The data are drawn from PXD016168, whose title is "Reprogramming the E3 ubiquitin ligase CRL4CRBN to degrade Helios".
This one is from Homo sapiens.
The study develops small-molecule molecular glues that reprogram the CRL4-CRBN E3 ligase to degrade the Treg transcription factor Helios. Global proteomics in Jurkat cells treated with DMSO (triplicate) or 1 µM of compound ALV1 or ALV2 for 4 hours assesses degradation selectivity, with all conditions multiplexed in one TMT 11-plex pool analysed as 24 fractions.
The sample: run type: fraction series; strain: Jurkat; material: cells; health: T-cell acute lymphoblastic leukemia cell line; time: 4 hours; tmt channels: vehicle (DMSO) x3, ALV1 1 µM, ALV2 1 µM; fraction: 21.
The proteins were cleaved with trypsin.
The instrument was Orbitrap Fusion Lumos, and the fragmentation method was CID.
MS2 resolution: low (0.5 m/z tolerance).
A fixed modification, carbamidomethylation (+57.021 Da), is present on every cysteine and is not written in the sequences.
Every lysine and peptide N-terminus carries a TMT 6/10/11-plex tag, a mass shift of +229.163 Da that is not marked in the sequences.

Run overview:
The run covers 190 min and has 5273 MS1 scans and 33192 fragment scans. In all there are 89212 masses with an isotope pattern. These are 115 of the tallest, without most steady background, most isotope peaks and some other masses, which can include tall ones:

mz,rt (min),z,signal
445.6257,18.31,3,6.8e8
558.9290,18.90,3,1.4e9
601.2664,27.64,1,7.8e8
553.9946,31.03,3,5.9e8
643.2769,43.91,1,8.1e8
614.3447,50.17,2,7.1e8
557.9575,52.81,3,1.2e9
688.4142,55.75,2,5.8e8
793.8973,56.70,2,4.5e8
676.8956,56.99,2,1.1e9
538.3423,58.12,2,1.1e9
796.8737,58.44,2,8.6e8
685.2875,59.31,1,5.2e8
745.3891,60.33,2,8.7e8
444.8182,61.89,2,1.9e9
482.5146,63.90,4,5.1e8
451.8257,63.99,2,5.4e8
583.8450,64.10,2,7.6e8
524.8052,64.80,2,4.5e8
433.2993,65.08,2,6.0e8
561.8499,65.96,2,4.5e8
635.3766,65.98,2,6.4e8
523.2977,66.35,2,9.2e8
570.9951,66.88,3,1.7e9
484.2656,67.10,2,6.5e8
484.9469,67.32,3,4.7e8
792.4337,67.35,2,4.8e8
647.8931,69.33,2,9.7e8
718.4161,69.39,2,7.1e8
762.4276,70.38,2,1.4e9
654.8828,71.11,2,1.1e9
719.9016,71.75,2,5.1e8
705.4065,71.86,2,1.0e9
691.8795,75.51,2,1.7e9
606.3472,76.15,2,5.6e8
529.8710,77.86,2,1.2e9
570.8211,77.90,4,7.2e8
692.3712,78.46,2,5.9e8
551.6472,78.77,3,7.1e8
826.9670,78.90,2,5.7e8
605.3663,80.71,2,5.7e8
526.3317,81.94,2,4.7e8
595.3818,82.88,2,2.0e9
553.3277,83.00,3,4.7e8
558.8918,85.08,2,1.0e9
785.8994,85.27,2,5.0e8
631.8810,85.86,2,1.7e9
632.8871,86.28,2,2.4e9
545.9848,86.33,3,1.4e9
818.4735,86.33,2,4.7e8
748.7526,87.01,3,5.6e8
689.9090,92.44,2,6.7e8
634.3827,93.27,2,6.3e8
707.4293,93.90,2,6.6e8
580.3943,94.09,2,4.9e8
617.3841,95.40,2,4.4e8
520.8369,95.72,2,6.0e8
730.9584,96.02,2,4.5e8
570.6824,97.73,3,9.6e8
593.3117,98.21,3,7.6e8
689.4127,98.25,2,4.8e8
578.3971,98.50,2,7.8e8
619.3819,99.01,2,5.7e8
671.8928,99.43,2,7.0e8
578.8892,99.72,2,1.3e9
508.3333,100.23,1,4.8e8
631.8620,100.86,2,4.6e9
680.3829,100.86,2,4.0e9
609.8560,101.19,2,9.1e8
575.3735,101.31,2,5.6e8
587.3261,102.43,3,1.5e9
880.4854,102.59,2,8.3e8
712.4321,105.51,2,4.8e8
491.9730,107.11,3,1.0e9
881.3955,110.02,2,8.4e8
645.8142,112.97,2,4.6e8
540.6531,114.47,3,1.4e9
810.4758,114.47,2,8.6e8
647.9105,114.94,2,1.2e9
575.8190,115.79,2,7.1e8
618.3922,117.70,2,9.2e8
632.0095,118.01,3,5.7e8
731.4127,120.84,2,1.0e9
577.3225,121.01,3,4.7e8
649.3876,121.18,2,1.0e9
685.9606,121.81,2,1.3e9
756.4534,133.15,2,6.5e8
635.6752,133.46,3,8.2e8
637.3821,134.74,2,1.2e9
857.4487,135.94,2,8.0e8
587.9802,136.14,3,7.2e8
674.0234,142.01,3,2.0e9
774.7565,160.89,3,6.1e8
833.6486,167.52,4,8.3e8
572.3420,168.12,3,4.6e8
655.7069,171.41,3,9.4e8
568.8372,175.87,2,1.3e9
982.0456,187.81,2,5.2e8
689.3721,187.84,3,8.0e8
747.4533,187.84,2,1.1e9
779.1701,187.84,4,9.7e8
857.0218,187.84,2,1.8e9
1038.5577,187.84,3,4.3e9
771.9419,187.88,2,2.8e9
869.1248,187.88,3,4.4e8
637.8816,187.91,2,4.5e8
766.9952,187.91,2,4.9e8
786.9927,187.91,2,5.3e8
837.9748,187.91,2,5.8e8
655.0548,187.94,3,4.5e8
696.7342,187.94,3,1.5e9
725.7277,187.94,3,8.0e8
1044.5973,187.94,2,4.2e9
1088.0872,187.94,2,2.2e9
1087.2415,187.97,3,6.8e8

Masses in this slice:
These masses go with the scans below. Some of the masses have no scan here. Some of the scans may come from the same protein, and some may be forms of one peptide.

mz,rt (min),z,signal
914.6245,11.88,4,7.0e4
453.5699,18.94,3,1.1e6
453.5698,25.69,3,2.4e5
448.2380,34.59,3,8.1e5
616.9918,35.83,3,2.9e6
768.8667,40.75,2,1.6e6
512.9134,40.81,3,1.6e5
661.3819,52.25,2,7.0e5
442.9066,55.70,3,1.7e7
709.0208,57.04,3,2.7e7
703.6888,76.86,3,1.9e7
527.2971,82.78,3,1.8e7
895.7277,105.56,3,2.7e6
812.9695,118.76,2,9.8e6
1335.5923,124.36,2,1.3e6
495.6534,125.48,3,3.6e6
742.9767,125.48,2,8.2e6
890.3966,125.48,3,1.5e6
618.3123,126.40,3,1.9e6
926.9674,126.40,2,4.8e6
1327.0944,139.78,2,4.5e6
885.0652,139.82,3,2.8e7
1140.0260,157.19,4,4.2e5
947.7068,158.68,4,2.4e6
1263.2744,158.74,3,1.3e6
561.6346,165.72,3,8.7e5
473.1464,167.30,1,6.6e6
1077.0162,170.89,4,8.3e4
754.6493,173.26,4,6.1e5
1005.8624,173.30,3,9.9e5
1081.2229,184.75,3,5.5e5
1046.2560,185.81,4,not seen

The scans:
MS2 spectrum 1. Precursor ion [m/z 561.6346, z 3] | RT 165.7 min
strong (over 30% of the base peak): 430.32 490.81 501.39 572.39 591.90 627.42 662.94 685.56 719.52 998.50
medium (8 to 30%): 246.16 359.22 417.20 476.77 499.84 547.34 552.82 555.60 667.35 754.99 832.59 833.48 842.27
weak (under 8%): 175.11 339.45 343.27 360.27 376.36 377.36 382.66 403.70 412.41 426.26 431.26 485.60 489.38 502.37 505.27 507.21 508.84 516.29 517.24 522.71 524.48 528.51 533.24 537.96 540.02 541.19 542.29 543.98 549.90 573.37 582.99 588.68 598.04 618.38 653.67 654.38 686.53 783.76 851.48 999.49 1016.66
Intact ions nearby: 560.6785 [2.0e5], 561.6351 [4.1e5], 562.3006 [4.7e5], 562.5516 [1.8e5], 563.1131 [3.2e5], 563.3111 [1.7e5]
Fragment matches: 175.11 (y1); 246.16 (y2); 343.27 (y7++); 359.22 (y3); 360.27 (y3 isotope); 430.32 (y4); 431.26 (y4 isotope); 489.38 (b2-H2O); 490.81 (b6-H2O++); 499.84 (b6++ or y10-H2O++); 501.39 (y5); 502.37 (y5 isotope); 508.84 (y10++); 547.34 (b7-H2O++); 572.39 (y6); 573.37 (y6 isotope); 591.90 (b8++); 618.38 (b9-H2O++); 627.42 (b9++); 662.94 (b10++); 667.35 (b3); 685.56 (y7); 686.53 (y7 isotope); 719.52 (b11++); 754.99 (b12++); 832.59 (y8); 851.48 (b5); 998.50 (b6); 999.49 (b6 isotope); 1016.66 (y10)
Possible identities:
* YNCPSFLAAALAR [near certain, 99%]
Source protein: Protein phosphatase 1E (PPM1E, Q8WY54)

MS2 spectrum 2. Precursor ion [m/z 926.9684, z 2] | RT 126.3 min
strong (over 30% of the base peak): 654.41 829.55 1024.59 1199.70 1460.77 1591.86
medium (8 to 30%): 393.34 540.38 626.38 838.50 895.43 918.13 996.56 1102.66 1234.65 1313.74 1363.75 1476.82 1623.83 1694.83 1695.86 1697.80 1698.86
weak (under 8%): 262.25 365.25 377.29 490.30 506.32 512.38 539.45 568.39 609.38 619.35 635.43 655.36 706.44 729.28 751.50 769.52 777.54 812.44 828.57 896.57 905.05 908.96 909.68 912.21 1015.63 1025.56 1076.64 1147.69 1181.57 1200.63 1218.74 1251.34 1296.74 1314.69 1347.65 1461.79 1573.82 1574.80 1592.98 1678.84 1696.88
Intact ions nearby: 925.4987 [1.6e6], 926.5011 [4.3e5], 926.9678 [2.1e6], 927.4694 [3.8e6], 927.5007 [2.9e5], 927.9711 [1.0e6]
Fragment matches: 262.25 (y2); 365.25 (a1); 377.29 (y3); 393.34 (b1); 490.30 (y4); 512.38 (a2); 540.38 (b2); 619.35 (y5); 626.38 (a3); 654.41 (b3); 655.36 (b3 isotope); 751.50 (b4); 812.44 (y7-NH3); 829.55 (y7); 838.50 (b5); 895.43 (b6); 896.57 (b6 isotope); 918.13 (precursor-H2O++); 996.56 (a7); 1015.63 (y9); 1024.59 (b7); 1025.56 (b7 isotope); 1102.66 (y10); 1181.57 (y11-H2O); 1199.70 (y11); 1200.63 (y11 isotope); 1234.65 (b9); 1296.74 (y12-NH3); 1313.74 (y12); 1314.69 (y12 isotope); 1363.75 (b10); 1460.77 (y13); 1461.79 (y13 isotope); 1476.82 (b11); 1573.82 (b12-H2O); 1591.86 (b12); 1592.98 (b12 isotope); 1678.84 (b13)
Possible identities:
* YFNPSGEPLELDSR [near certain, 99%]
Source protein: Cyclin-Q (CCNQ, Q8N1B3)

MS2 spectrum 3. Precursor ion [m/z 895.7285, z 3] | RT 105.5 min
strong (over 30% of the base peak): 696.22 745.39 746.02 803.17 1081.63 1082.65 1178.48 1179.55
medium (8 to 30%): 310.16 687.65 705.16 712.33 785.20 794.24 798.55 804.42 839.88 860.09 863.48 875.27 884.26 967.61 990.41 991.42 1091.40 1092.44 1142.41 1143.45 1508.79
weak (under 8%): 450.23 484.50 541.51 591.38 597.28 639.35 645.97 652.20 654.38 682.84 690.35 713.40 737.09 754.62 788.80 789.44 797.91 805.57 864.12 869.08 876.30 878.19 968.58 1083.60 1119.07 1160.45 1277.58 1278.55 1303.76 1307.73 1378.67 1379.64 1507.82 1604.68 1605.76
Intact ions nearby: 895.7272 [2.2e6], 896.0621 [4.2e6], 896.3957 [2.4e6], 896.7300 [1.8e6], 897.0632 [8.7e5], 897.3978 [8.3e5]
Fragment matches: 450.23 (y3); 591.38 (b3); 597.28 (y4); 639.35 (y10++); 696.22 (b10-H2O++); 705.16 (b10++); 712.33 (y5); 713.40 (y5 isotope); 745.39 (b11-H2O++ or y12-H2O++); 797.91 (b12++); 803.17 (y13++); 860.09 (y14++); 875.27 (y6); 876.30 (y6 isotope); 967.61 (b6); 968.58 (b6 isotope); 990.41 (y7); 991.42 (y7 isotope); 1081.63 (b7); 1082.65 (b7 isotope); 1091.40 (y8); 1160.45 (y9-H2O); 1178.48 (y9); 1179.55 (y9 isotope); 1277.58 (y10); 1278.55 (y10 isotope); 1307.73 (b9); 1378.67 (y11); 1379.64 (y11 isotope); 1507.82 (b11); 1604.68 (y13); 1605.76 (y13 isotope)
Possible identities:
* TIM[Oxidation]VNYNPETVSTDYDM[Oxidation]CDR [near certain, 99%]
Source protein: Multifunctional protein CAD (CAD, P27708)

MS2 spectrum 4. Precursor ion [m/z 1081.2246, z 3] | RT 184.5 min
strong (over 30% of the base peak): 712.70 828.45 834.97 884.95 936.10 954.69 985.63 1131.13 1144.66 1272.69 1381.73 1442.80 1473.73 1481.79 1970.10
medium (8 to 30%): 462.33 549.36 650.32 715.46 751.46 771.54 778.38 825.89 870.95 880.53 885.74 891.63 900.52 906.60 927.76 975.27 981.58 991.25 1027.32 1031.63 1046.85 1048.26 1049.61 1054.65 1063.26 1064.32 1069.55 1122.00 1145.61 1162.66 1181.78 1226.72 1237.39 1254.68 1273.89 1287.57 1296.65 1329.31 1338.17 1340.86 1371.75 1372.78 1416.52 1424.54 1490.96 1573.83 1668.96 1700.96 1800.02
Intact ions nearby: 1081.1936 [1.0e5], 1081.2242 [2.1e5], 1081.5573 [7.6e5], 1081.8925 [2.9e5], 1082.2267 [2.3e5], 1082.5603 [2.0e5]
Fragment matches: 462.33 (y4); 549.36 (y5); 650.32 (y6); 712.70 (b5); 751.46 (y7); 834.97 (b14++); 880.53 (y8); 891.63 (b15-H2O++); 900.52 (b15++); 936.10 (b16++); 954.69 (b7); 981.58 (y9); 985.63 (b17++); 1049.61 (b18++); 1131.13 (b19++); 1144.66 (y10); 1145.61 (y10 isotope); 1181.78 (b20++); 1226.72 (b10); 1237.39 (b21-H2O++); 1254.68 (y11-H2O); 1272.69 (y11); 1296.65 (b22++); 1340.86 (b11); 1371.75 (y12); 1372.78 (y12 isotope); 1381.73 (b24-H2O++); 1442.80 (y13); 1481.79 (b26-H2O++); 1490.96 (b26++); 1573.83 (y14); 1668.96 (b14); 1800.02 (b15); 1970.10 (b17)
Possible identities:
* ILQGALEQGSNSQLMAVQYTETTSSISR [near certain, 99%]
Source protein: Cyclic AMP-dependent transcription factor ATF-6 alpha (ATF6, P18850)

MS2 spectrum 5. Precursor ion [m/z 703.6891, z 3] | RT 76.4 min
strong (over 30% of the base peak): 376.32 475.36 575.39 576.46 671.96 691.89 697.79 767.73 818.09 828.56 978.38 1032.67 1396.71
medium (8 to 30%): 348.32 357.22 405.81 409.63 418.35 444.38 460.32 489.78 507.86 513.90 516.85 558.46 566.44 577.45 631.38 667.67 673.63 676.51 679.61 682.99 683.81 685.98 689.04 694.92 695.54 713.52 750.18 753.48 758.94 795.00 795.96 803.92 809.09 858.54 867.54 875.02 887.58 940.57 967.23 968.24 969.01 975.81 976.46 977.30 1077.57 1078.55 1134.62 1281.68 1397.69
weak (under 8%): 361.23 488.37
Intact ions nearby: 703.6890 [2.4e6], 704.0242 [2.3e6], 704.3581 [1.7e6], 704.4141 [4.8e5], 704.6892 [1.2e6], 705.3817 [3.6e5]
Fragment matches: 361.23 (b1); 376.32 (y1); 460.32 (b2); 475.36 (y2); 488.37 (y6++); 507.86 (y7-H2O++); 516.85 (y7++); 558.46 (y3-H2O); 566.44 (y8++); 575.39 (b3); 576.46 (y3); 577.45 (y3 isotope); 695.54 (y4-H2O); 697.79 (precursor-H2O+++); 713.52 (y4); 767.73 (b11++ or y11++); 809.09 (b12-H2O++); 818.09 (b12++); 828.56 (y5); 858.54 (b13-H2O++); 867.54 (b13++); 875.02 (y13++); 978.38 (b6); 1032.67 (y7); 1077.57 (b7); 1078.55 (b7 isotope); 1134.62 (b8); 1281.68 (b9); 1396.71 (b10); 1397.69 (b10 isotope)
Possible identities:
* MVDENCVGFDHTVK [near certain, 99%]
Source protein: Multifunctional protein CAD (CAD, P27708)

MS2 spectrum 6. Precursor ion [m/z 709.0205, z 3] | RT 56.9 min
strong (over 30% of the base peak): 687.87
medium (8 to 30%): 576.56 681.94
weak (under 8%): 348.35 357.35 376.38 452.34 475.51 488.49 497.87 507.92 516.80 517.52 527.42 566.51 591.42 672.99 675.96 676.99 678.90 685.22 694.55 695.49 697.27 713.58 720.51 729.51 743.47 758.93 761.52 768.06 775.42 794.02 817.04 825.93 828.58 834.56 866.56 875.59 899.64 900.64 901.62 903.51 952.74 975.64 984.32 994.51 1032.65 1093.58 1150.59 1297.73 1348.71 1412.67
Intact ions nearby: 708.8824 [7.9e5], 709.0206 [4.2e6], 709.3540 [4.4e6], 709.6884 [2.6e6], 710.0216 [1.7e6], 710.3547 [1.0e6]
Relative to scan 5, the neutral mass is about 15.99 Da heavier. The peaks in common include that scan's y1, y2, y3, y5, y7 and y7++. Moved by the same mass, divided by the ion's charge: scan 5's b3 to 591.42, b7 to 1093.58, b8 to 1150.59, b10 to 1412.67, b12++ to 825.93.
Fragment matches: 357.35 (y4++); 376.38 (y1); 475.51 (y2); 516.80 (y7++); 576.56 (y3); 591.42 (b3); 768.06 (y11++); 775.42 (b11++); 825.93 (b12++); 828.58 (y5); 1032.65 (y7); 1093.58 (b7); 1150.59 (b8); 1412.67 (b10)
Possible identities:
* M[Oxidation]VDENCVGFDHTVK [near certain, 99%]
Source protein: Multifunctional protein CAD (CAD, P27708)

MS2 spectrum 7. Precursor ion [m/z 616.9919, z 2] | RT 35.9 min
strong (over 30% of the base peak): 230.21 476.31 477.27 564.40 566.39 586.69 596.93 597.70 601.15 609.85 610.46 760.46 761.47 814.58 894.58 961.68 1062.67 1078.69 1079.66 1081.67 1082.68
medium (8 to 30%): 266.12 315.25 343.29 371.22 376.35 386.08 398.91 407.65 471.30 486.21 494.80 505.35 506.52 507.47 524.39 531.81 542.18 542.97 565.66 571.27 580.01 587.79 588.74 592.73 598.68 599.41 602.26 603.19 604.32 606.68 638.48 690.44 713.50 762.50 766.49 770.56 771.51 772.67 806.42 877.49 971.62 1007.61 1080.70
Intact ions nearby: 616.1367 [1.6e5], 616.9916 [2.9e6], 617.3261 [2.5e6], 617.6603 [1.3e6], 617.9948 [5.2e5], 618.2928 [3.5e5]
Fragment matches: no ion series assigned
Possible identities: no peptide assigned

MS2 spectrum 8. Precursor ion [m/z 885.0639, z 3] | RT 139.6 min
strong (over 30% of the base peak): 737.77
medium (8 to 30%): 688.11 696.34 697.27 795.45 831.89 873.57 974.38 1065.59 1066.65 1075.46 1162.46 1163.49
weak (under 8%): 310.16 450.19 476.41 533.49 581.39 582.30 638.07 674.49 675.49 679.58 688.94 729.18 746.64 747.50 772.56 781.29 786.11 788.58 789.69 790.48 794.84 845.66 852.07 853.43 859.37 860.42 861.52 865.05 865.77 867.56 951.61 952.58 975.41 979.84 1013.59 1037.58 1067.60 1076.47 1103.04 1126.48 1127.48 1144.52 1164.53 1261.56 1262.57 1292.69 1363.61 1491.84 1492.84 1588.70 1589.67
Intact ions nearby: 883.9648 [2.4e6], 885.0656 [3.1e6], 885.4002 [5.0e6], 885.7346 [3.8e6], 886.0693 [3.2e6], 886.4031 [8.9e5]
Fragment matches: 450.19 (y3); 581.39 (y4); 674.49 (b4); 688.11 (b10-H2O++); 696.34 (y5); 697.27 (b10++); 788.58 (b5); 794.84 (y13++); 831.89 (b13-H2O++ or b13-NH3++); 859.37 (y6); 860.42 (y6 isotope); 951.61 (b6); 952.58 (b6 isotope); 974.38 (y7); 975.41 (y7 isotope); 1065.59 (b7); 1066.65 (b7 isotope); 1075.46 (y8); 1076.47 (y8 isotope); 1162.46 (y9); 1163.49 (y9 isotope); 1261.56 (y10); 1262.57 (y10 isotope); 1491.84 (b11); 1588.70 (y13); 1589.67 (y13 isotope)
Possible identities:
* TIMVNYNPETVSTDYDMCDR [near certain, 99%]
Source protein: Multifunctional protein CAD (CAD, P27708)

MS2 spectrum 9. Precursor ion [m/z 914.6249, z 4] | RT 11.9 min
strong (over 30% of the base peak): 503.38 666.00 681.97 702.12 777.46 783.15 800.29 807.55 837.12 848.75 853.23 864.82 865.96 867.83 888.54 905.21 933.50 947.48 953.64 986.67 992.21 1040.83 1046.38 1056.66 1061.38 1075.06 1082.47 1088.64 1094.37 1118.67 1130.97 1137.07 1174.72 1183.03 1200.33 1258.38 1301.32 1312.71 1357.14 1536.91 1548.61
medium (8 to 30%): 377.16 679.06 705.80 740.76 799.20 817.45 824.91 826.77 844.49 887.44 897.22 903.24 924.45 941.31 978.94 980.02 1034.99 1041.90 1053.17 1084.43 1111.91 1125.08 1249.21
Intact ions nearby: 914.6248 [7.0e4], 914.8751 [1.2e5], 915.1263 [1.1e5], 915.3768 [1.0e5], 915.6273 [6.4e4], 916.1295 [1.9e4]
Fragment matches: no ion series assigned
Possible identities: unknown

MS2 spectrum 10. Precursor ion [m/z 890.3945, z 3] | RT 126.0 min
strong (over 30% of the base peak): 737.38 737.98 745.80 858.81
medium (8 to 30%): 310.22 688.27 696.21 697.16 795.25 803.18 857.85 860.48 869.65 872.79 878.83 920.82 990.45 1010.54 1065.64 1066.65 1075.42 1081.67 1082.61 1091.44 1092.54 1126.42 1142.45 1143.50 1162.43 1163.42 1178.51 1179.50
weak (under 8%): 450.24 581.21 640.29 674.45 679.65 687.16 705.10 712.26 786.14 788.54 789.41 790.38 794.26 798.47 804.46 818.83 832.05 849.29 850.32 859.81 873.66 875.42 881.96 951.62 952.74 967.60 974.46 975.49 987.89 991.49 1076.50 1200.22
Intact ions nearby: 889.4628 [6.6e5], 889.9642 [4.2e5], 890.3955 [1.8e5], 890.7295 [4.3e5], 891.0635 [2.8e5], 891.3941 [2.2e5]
Against scan 3, the neutral mass is about 16.00 Da lighter. Recurring here: that scan's b6, b7, b10++ and y3. Moved by the same mass: scan 3's y4 to 581.21, y5 to 696.21, y7 to 974.46, y8 to 1075.42, y9 to 1162.43.
Fragment matches: 450.24 (y3); 581.21 (y4); 696.21 (y5); 697.16 (y5 isotope); 705.10 (b10++); 737.38 (y12-H2O++); 745.80 (b11-H2O++ or y12++); 795.25 (y13++); 804.46 (b5); 967.60 (b6); 974.46 (y7); 975.49 (y7 isotope); 990.45 (y16++); 1075.42 (y8); 1076.50 (y8 isotope); 1081.67 (b7); 1082.61 (b7 isotope); 1162.43 (y9); 1163.42 (y9 isotope); 1178.51 (b8); 1179.50 (b8 isotope)
Possible identities:
* TIM[Oxidation]VNYNPETVSTDYDMCDR [likely, 65%]
* TIMVNYNPETVSTDYDM[Oxidation]CDR [long shot, 30%]
Source protein: Multifunctional protein CAD (CAD, P27708)

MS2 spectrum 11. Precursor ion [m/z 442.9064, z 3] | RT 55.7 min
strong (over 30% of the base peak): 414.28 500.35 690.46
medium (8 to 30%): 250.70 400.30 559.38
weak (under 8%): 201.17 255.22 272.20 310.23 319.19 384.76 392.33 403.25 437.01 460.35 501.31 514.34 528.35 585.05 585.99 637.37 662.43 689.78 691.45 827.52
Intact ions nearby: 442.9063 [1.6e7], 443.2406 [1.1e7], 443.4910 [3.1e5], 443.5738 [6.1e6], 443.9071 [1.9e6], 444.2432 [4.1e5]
Fragment matches: 250.70 (y4++); 272.20 (y2); 319.19 (y5++); 403.25 (y3); 414.28 (b5++); 460.35 (b2); 500.35 (y4); 501.31 (y4 isotope); 528.35 (b7++); 559.38 (b3); 637.37 (y5); 690.46 (b4); 691.45 (b4 isotope); 827.52 (b5)
Possible identities:
* MVVMHPMPR [near certain, 99%]
Source protein: Multifunctional protein CAD (CAD, P27708)

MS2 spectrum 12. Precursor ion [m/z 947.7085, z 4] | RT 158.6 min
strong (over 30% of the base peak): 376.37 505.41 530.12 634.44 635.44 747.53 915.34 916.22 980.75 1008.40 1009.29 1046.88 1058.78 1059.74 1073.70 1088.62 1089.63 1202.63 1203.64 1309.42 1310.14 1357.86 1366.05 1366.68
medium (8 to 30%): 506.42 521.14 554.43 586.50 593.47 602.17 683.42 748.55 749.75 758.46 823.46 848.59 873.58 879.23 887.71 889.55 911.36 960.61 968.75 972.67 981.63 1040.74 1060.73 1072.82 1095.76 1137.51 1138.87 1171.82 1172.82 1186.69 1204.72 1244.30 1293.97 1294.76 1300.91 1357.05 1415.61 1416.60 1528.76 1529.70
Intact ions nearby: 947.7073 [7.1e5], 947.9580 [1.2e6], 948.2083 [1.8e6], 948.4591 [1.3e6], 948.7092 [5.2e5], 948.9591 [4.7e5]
Fragment matches: 376.37 (y1); 505.41 (y2); 506.42 (y2 isotope); 530.12 (y7++); 586.50 (y8++); 634.44 (y3); 635.44 (y3 isotope); 747.53 (y4); 748.55 (y4 isotope); 758.46 (b5-NH3 or b12++); 848.59 (y5); 889.55 (b6); 960.61 (b7); 980.75 (b16++); 1008.40 (y16++); 1040.74 (y7-H2O); 1058.78 (y7); 1059.74 (y7 isotope); 1072.82 (y17++); 1088.62 (b8); 1089.63 (b8 isotope); 1137.51 (y18++); 1171.82 (y8); 1172.82 (y8 isotope); 1202.63 (b9); 1203.64 (b9 isotope); 1293.97 (y21++); 1309.42 (b22++); 1366.05 (b23++)
Possible identities:
* ETNNSNAQNPSEEEGEGQDEDILPLTLEEK [near certain, 99%]
Source protein: 52 kDa repressor of the inhibitor of the protein kinase (THAP12, O43422)

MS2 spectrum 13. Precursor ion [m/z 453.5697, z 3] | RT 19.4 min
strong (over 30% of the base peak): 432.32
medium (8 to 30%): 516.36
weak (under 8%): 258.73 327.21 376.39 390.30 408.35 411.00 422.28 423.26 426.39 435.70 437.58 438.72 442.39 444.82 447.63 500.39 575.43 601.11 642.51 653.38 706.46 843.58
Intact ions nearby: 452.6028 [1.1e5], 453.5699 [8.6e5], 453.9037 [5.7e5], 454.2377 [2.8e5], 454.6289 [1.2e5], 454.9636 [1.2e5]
Fragment matches: 258.73 (y4++); 422.28 (b5++); 447.63 (precursor-H2O+++); 516.36 (y4); 575.43 (b3); 653.38 (y5); 706.46 (b4); 843.58 (b5)
Possible identities:
* M[Oxidation]VVMHPM[Oxidation]PR [very likely, 95%]
Source protein: Multifunctional protein CAD (CAD, P27708)

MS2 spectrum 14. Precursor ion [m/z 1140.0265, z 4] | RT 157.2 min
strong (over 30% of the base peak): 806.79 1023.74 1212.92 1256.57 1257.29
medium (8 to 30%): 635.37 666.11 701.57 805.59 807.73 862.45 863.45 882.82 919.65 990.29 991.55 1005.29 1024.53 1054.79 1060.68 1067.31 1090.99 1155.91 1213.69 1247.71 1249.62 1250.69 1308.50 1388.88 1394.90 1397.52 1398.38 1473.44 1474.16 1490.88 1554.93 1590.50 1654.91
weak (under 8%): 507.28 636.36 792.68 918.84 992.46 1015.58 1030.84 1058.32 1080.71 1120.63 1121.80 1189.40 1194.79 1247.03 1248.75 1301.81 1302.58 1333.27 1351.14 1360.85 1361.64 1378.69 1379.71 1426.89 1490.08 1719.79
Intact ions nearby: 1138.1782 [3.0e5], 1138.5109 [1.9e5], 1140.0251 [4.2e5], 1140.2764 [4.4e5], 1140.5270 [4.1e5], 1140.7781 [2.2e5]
Fragment matches: 507.28 (y4); 635.37 (y5); 636.36 (y5 isotope); 666.11 (b9++); 701.57 (b10++); 805.59 (y7); 806.79 (b12++); 862.45 (y8); 863.45 (y8 isotope); 991.55 (y9); 992.46 (y9 isotope); 1005.29 (b16++); 1023.74 (y19++); 1067.31 (y20++); 1080.71 (b7); 1090.99 (b18++); 1120.63 (y10); 1121.80 (y10 isotope); 1189.40 (y22++); 1212.92 (b20++); 1249.62 (y11); 1250.69 (y11 isotope); 1256.57 (b21++); 1333.27 (b23++); 1360.85 (y26++); 1378.69 (y12); 1379.71 (y12 isotope); 1397.52 (b24++); 1473.44 (y28++)
Possible identities:
* TLFCTEVLHAPLPQGDGNEDSPGQGEQAEEEEGGIQMNSR via the M+1 peak [toss-up, 55%]
* TLFCTEVLHAPLPQGDGN[Deamidated]EDSPGQGEQAEEEEGGIQMNSR [long shot, 30%]
* TLFCTEVLHAPLPQ[Deamidated]GDGNEDSPGQGEQAEEEEGGIQMNSR [long shot, 5%]
Source protein: Folliculin (FLCN, Q8NFG4)

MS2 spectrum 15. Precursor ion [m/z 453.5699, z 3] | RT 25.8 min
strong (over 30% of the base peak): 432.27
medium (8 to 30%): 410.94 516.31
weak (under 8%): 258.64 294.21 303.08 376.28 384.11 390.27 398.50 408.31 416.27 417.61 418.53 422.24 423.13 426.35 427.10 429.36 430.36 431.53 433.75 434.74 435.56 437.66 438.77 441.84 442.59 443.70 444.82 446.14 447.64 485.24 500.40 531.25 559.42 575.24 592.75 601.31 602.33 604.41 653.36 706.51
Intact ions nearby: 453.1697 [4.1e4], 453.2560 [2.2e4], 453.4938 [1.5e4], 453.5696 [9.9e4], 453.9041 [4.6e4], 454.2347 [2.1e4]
The same precursor as scan 13, but 6 min later. Shared peaks include that scan's b3, b4, b5++ and y4.
Fragment matches: 422.24 (b5++); 516.31 (y4); 575.24 (b3); 706.51 (b4)
Possible identities:
* M[Oxidation]VVMHPM[Oxidation]PR [toss-up, 55%]
* MVVM[Oxidation]HPM[Oxidation]PR [long shot, 35%]
Source protein: Multifunctional protein CAD (CAD, P27708)

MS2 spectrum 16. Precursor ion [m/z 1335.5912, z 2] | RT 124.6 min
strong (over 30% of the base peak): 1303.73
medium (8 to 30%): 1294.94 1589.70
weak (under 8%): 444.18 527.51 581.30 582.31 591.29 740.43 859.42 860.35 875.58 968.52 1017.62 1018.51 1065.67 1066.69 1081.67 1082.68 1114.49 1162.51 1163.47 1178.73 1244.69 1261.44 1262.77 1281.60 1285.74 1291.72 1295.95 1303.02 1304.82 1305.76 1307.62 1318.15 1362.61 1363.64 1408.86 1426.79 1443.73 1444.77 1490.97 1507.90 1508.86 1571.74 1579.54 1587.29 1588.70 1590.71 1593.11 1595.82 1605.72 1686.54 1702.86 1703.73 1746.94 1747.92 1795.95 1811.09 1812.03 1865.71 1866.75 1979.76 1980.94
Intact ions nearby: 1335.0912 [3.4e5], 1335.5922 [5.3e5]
Fragment matches: 581.30 (y4); 582.31 (y4 isotope); 859.42 (y6); 860.35 (y6 isotope); 1081.67 (b7); 1082.68 (b7 isotope); 1162.51 (y9); 1163.47 (y9 isotope); 1362.61 (y11); 1363.64 (y11 isotope); 1507.90 (b11); 1588.70 (y13); 1702.86 (y14); 1703.73 (y14 isotope); 1811.09 (b14)
Possible identities:
* TIM[Oxidation]VNYNPETVSTDYDMCDR via the M+1 peak [near certain, 98%]
Source protein: Multifunctional protein CAD (CAD, P27708)

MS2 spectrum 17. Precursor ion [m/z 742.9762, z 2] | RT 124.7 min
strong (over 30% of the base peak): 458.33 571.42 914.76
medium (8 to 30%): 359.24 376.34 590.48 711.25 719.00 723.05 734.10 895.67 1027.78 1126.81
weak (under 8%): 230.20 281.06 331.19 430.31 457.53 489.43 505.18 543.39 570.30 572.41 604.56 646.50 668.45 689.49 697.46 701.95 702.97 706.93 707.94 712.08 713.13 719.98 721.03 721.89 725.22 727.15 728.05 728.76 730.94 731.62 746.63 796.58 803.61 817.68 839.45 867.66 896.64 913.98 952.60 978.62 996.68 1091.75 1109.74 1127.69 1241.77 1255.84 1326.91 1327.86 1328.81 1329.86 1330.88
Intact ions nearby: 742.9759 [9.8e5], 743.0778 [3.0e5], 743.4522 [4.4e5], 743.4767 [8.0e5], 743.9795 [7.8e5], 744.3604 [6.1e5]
Fragment matches: 331.19 (a1); 359.24 (b1); 376.34 (y1); 430.31 (a2); 458.33 (b2); 489.43 (y2); 543.39 (a3); 571.42 (b3); 590.48 (y3); 668.45 (b4); 689.49 (y4); 734.10 (precursor-H2O++); 746.63 (y5); 796.58 (b6); 817.68 (y6); 867.66 (a7); 895.67 (b7); 914.76 (y7); 978.62 (b8-H2O); 996.68 (b8); 1027.78 (y8); 1091.75 (b9-H2O); 1126.81 (y9); 1127.69 (y9 isotope)
Possible identities:
* EVLPAGVTIK [near certain, 99%]
Source protein: Nuclear factor of activated T-cells, cytoplasmic 2 (NFATC2, Q13469)

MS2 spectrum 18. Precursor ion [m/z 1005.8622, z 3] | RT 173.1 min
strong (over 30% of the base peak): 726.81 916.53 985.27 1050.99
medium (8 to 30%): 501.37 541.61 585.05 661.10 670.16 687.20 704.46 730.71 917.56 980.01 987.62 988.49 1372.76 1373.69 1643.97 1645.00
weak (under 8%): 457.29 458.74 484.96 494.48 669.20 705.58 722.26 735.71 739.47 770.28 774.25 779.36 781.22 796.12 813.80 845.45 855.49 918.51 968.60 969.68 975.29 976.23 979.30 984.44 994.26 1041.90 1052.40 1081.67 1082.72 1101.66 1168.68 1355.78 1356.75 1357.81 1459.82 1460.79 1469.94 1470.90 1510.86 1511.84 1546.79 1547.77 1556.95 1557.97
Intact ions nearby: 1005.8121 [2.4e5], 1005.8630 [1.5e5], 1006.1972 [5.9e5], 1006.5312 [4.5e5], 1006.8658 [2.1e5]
Fragment matches: 494.48 (y7++); 501.37 (b3); 541.61 (b8++); 585.05 (b9++); 687.20 (y11++); 704.46 (y4); 705.58 (y4 isotope); 726.81 (b12-H2O++); 730.71 (y12++); 735.71 (b12++); 855.49 (b6); 916.53 (y6); 917.56 (y6 isotope); 968.60 (b7); 987.62 (y7); 1050.99 (b19++); 1081.67 (b8); 1082.72 (b8 isotope); 1101.66 (y8); 1168.68 (b9); 1355.78 (y11-NH3); 1356.75 (b11); 1357.81 (b11 isotope); 1372.76 (y11); 1459.82 (y12); 1460.79 (y12 isotope); 1469.94 (b12); 1470.90 (b12 isotope); 1546.79 (y13); 1547.77 (y13 isotope); 1556.95 (b13); 1557.97 (b13 isotope); 1643.97 (b14)
Possible identities:
* SAIPEQIISSTLSSPSSNAPDPCAK [near certain, 99%]
Source protein: Nuclear envelope pore membrane protein POM 121 (POM121, Q96HA1) (or a close relative)

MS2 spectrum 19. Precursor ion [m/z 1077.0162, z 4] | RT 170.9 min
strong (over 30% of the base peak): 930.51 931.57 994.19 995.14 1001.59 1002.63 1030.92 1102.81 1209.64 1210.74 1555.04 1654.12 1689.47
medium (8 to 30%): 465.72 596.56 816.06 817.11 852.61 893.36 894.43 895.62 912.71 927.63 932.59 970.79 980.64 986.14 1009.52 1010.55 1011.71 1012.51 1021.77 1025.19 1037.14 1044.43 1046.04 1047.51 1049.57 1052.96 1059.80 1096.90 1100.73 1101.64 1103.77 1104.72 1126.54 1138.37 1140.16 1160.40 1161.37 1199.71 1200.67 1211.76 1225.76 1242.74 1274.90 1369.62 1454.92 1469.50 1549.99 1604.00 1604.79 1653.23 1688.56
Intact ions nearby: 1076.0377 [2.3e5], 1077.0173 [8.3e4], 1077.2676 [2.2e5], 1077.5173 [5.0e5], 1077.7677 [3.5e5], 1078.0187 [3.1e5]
Fragment matches: 816.06 (b12++); 893.36 (b6-NH3); 912.71 (y17++); 930.51 (y8); 994.19 (b15++); 1001.59 (y9); 1002.63 (y9 isotope); 1009.52 (b7); 1010.55 (b7 isotope); 1100.73 (y10); 1101.64 (y10 isotope); 1102.81 (y21++); 1160.40 (y22++); 1199.71 (y11); 1209.64 (b9); 1369.62 (b10); 1688.56 (b29++); 1689.47 (y31-H2O++)
Possible identities:
* DAYGNCVTVCNM[Oxidation]ENLDPLGIHTGESIVVAPSQTLNDR [very likely, 90%]
Source protein: Multifunctional protein CAD (CAD, P27708)

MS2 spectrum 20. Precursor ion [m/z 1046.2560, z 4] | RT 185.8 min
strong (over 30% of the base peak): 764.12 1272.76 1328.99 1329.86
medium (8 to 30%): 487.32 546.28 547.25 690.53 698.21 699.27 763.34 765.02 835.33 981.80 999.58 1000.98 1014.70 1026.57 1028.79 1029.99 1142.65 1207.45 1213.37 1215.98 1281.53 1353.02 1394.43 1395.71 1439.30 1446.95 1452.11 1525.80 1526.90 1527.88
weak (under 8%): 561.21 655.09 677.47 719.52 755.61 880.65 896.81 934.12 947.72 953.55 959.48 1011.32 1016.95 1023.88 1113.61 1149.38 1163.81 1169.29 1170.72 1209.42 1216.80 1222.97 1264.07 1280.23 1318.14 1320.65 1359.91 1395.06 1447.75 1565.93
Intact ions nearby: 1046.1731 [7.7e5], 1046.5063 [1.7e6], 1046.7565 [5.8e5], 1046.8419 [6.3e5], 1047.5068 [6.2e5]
Fragment matches: 487.32 (b3); 546.28 (y4); 677.47 (y5); 763.34 (b13++); 835.33 (y7); 953.55 (b8); 1272.76 (b23-H2O++); 1280.23 (y24++); 1281.53 (b23++); 1328.99 (y25++); 1394.43 (y26++); 1525.80 (b13)
Possible identities:
* VSAPPGTNAQQNMPPQMMGGPIQASAEVAQQGTMWQGR via the M+1 peak [long shot, 20%]
* MSIVLPAININENVINGQDYEVMMQ[Ammonia-loss]IDCQVM[Oxidation]DTR [long shot, 15%]
* MSIVLPAININENVINGQDYEVMMQIDCQ[Ammonia-loss]VM[Oxidation]DTR [long shot, 10%]
Source protein: AT-rich interactive domain-containing protein 1A (ARID1A, O14497), if the peptide is right

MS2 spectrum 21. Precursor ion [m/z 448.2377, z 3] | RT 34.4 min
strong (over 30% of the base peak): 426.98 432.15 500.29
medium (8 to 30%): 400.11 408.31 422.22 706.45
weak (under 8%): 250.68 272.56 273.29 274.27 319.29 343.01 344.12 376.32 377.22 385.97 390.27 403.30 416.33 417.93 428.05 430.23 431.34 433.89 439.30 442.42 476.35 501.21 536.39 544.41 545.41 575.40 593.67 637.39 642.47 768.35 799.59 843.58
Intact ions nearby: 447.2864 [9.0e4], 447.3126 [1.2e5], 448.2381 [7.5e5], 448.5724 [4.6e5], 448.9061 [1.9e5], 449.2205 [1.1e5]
Against scan 13, this peptide measures about 16.00 Da lighter. Shared peaks include scan 13's b3, b4 and b5++. Shifted by that mass, divided by the ion's charge: scan 13's y4 to 500.29, y4++ to 250.68, y5 to 637.39.
Fragment matches: 250.68 (y4++); 319.29 (y5++); 403.30 (y3); 422.22 (b5++); 476.35 (b2); 500.29 (y4); 501.21 (y4 isotope); 575.40 (b3); 637.39 (y5); 706.45 (b4)
Possible identities:
* M[Oxidation]VVMHPMPR [near certain, 99%]
Source protein: Multifunctional protein CAD (CAD, P27708)

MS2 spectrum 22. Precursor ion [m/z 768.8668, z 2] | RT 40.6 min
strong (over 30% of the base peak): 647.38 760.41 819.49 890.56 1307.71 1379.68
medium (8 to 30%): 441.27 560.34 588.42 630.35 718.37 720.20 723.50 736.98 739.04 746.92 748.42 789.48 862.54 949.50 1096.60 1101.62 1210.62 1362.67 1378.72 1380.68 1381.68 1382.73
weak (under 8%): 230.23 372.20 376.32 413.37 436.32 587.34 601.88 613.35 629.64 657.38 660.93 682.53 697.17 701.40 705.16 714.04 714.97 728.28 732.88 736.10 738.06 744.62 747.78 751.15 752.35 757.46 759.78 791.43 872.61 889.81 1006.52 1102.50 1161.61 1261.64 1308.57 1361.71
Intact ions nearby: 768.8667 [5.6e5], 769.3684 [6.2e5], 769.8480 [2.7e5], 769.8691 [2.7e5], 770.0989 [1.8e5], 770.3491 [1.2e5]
Fragment matches: 413.37 (a2); 436.32 (y3); 441.27 (b2); 560.34 (a3); 588.42 (b3); 630.35 (y5-NH3); 647.38 (y5); 701.40 (y6-NH3); 718.37 (y6); 748.42 (b4); 789.48 (y7); 791.43 (a5); 819.49 (b5); 862.54 (a6); 872.61 (b6-H2O); 890.56 (b6); 949.50 (y8); 1096.60 (y9); 1101.62 (b8); 1102.50 (b8 isotope); 1210.62 (y10); 1261.64 (b9); 1362.67 (b10)
Possible identities:
* PNFCAAPNCTR [near certain, 99%]
Source protein: 52 kDa repressor of the inhibitor of the protein kinase (THAP12, O43422)

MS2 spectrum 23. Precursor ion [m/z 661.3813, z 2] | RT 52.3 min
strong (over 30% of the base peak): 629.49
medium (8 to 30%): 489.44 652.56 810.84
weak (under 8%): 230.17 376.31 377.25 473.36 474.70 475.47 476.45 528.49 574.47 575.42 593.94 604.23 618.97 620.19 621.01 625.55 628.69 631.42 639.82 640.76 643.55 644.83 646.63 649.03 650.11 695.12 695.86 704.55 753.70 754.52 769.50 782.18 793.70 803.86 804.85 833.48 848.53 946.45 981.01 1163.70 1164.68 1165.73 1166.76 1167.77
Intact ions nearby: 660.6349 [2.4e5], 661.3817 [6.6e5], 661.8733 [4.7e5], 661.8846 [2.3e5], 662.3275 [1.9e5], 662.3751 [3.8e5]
Fragment matches: 376.31 (y1); 489.44 (y2); 652.56 (precursor-H2O++); 833.48 (b6)
Possible identities:
* M[Oxidation]NLGDGLK [long shot, 30%]
* M[Oxidation]NINDLK [long shot, 25%]

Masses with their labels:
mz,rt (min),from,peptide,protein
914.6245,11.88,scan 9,not assigned,-
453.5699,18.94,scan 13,M[Oxidation]VVMHPM[Oxidation]PR,CAD
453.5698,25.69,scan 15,M[Oxidation]VVMHPM[Oxidation]PR (site uncertain),CAD
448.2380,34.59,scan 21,M[Oxidation]VVMHPMPR,CAD
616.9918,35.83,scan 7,not assigned,-
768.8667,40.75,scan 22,PNFCAAPNCTR,THAP12
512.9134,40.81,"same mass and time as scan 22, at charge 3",PNFCAAPNCTR,THAP12
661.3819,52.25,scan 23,M[Oxidation]NLGDGLK (only a guess),-
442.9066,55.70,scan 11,MVVMHPMPR,CAD
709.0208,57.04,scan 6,M[Oxidation]VDENCVGFDHTVK,CAD
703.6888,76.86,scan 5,MVDENCVGFDHTVK,CAD
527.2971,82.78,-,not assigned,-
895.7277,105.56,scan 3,TIM[Oxidation]VNYNPETVSTDYDM[Oxidation]CDR,CAD
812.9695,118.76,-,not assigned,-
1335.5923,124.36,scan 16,TIM[Oxidation]VNYNPETVSTDYDMCDR via the M+1 peak,CAD
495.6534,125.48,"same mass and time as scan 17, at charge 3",EVLPAGVTIK,NFATC2
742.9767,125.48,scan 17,EVLPAGVTIK,NFATC2
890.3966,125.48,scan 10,TIM[Oxidation]VNYNPETVSTDYDMCDR (site uncertain),CAD
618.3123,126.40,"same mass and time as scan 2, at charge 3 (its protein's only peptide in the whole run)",YFNPSGEPLELDSR,CCNQ (rests on one peptide)
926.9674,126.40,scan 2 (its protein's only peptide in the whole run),YFNPSGEPLELDSR,CCNQ (rests on one peptide)
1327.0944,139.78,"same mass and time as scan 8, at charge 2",TIMVNYNPETVSTDYDMCDR,CAD
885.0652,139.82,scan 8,TIMVNYNPETVSTDYDMCDR,CAD
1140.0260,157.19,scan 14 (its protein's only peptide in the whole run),TLFCTEVLHAPLPQGDGNEDSPGQGEQAEEEEGGIQMNSR via the M+1 peak (uncertain),FLCN (rests on one peptide)
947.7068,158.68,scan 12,ETNNSNAQNPSEEEGEGQDEDILPLTLEEK,THAP12
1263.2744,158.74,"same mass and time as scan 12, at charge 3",ETNNSNAQNPSEEEGEGQDEDILPLTLEEK,THAP12
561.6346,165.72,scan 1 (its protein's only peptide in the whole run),YNCPSFLAAALAR,PPM1E (rests on one peptide)
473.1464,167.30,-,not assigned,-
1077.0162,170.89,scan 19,DAYGNCVTVCNM[Oxidation]ENLDPLGIHTGESIVVAPSQTLNDR,CAD
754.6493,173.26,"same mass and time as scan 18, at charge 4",SAIPEQIISSTLSSPSSNAPDPCAK,POM121 (or a close relative)
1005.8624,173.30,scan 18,SAIPEQIISSTLSSPSSNAPDPCAK,POM121 (or a close relative)
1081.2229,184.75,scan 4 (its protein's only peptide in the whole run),ILQGALEQGSNSQLMAVQYTETTSSISR,ATF6 (rests on one peptide)
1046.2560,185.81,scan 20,VSAPPGTNAQQNMPPQMMGGPIQASAEVAQQGTMWQGR via the M+1 peak (only a guess),"ARID1A, if the peptide is right"

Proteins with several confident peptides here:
- Scans 3, 5, 6, 8, 10, 11, 13, 15, 16, 19 and 21: 4 peptides of Multifunctional protein CAD (CAD, P27708). These scans cover residues 607-643, 782-795, 969-988 and 2179-2187 of its 2225 residues.
- Scans 12 and 22: 2 peptides of 52 kDa repressor of the inhibitor of the protein kinase (THAP12, O43422). These scans cover residues 2-12 and 131-160 of its 761 residues.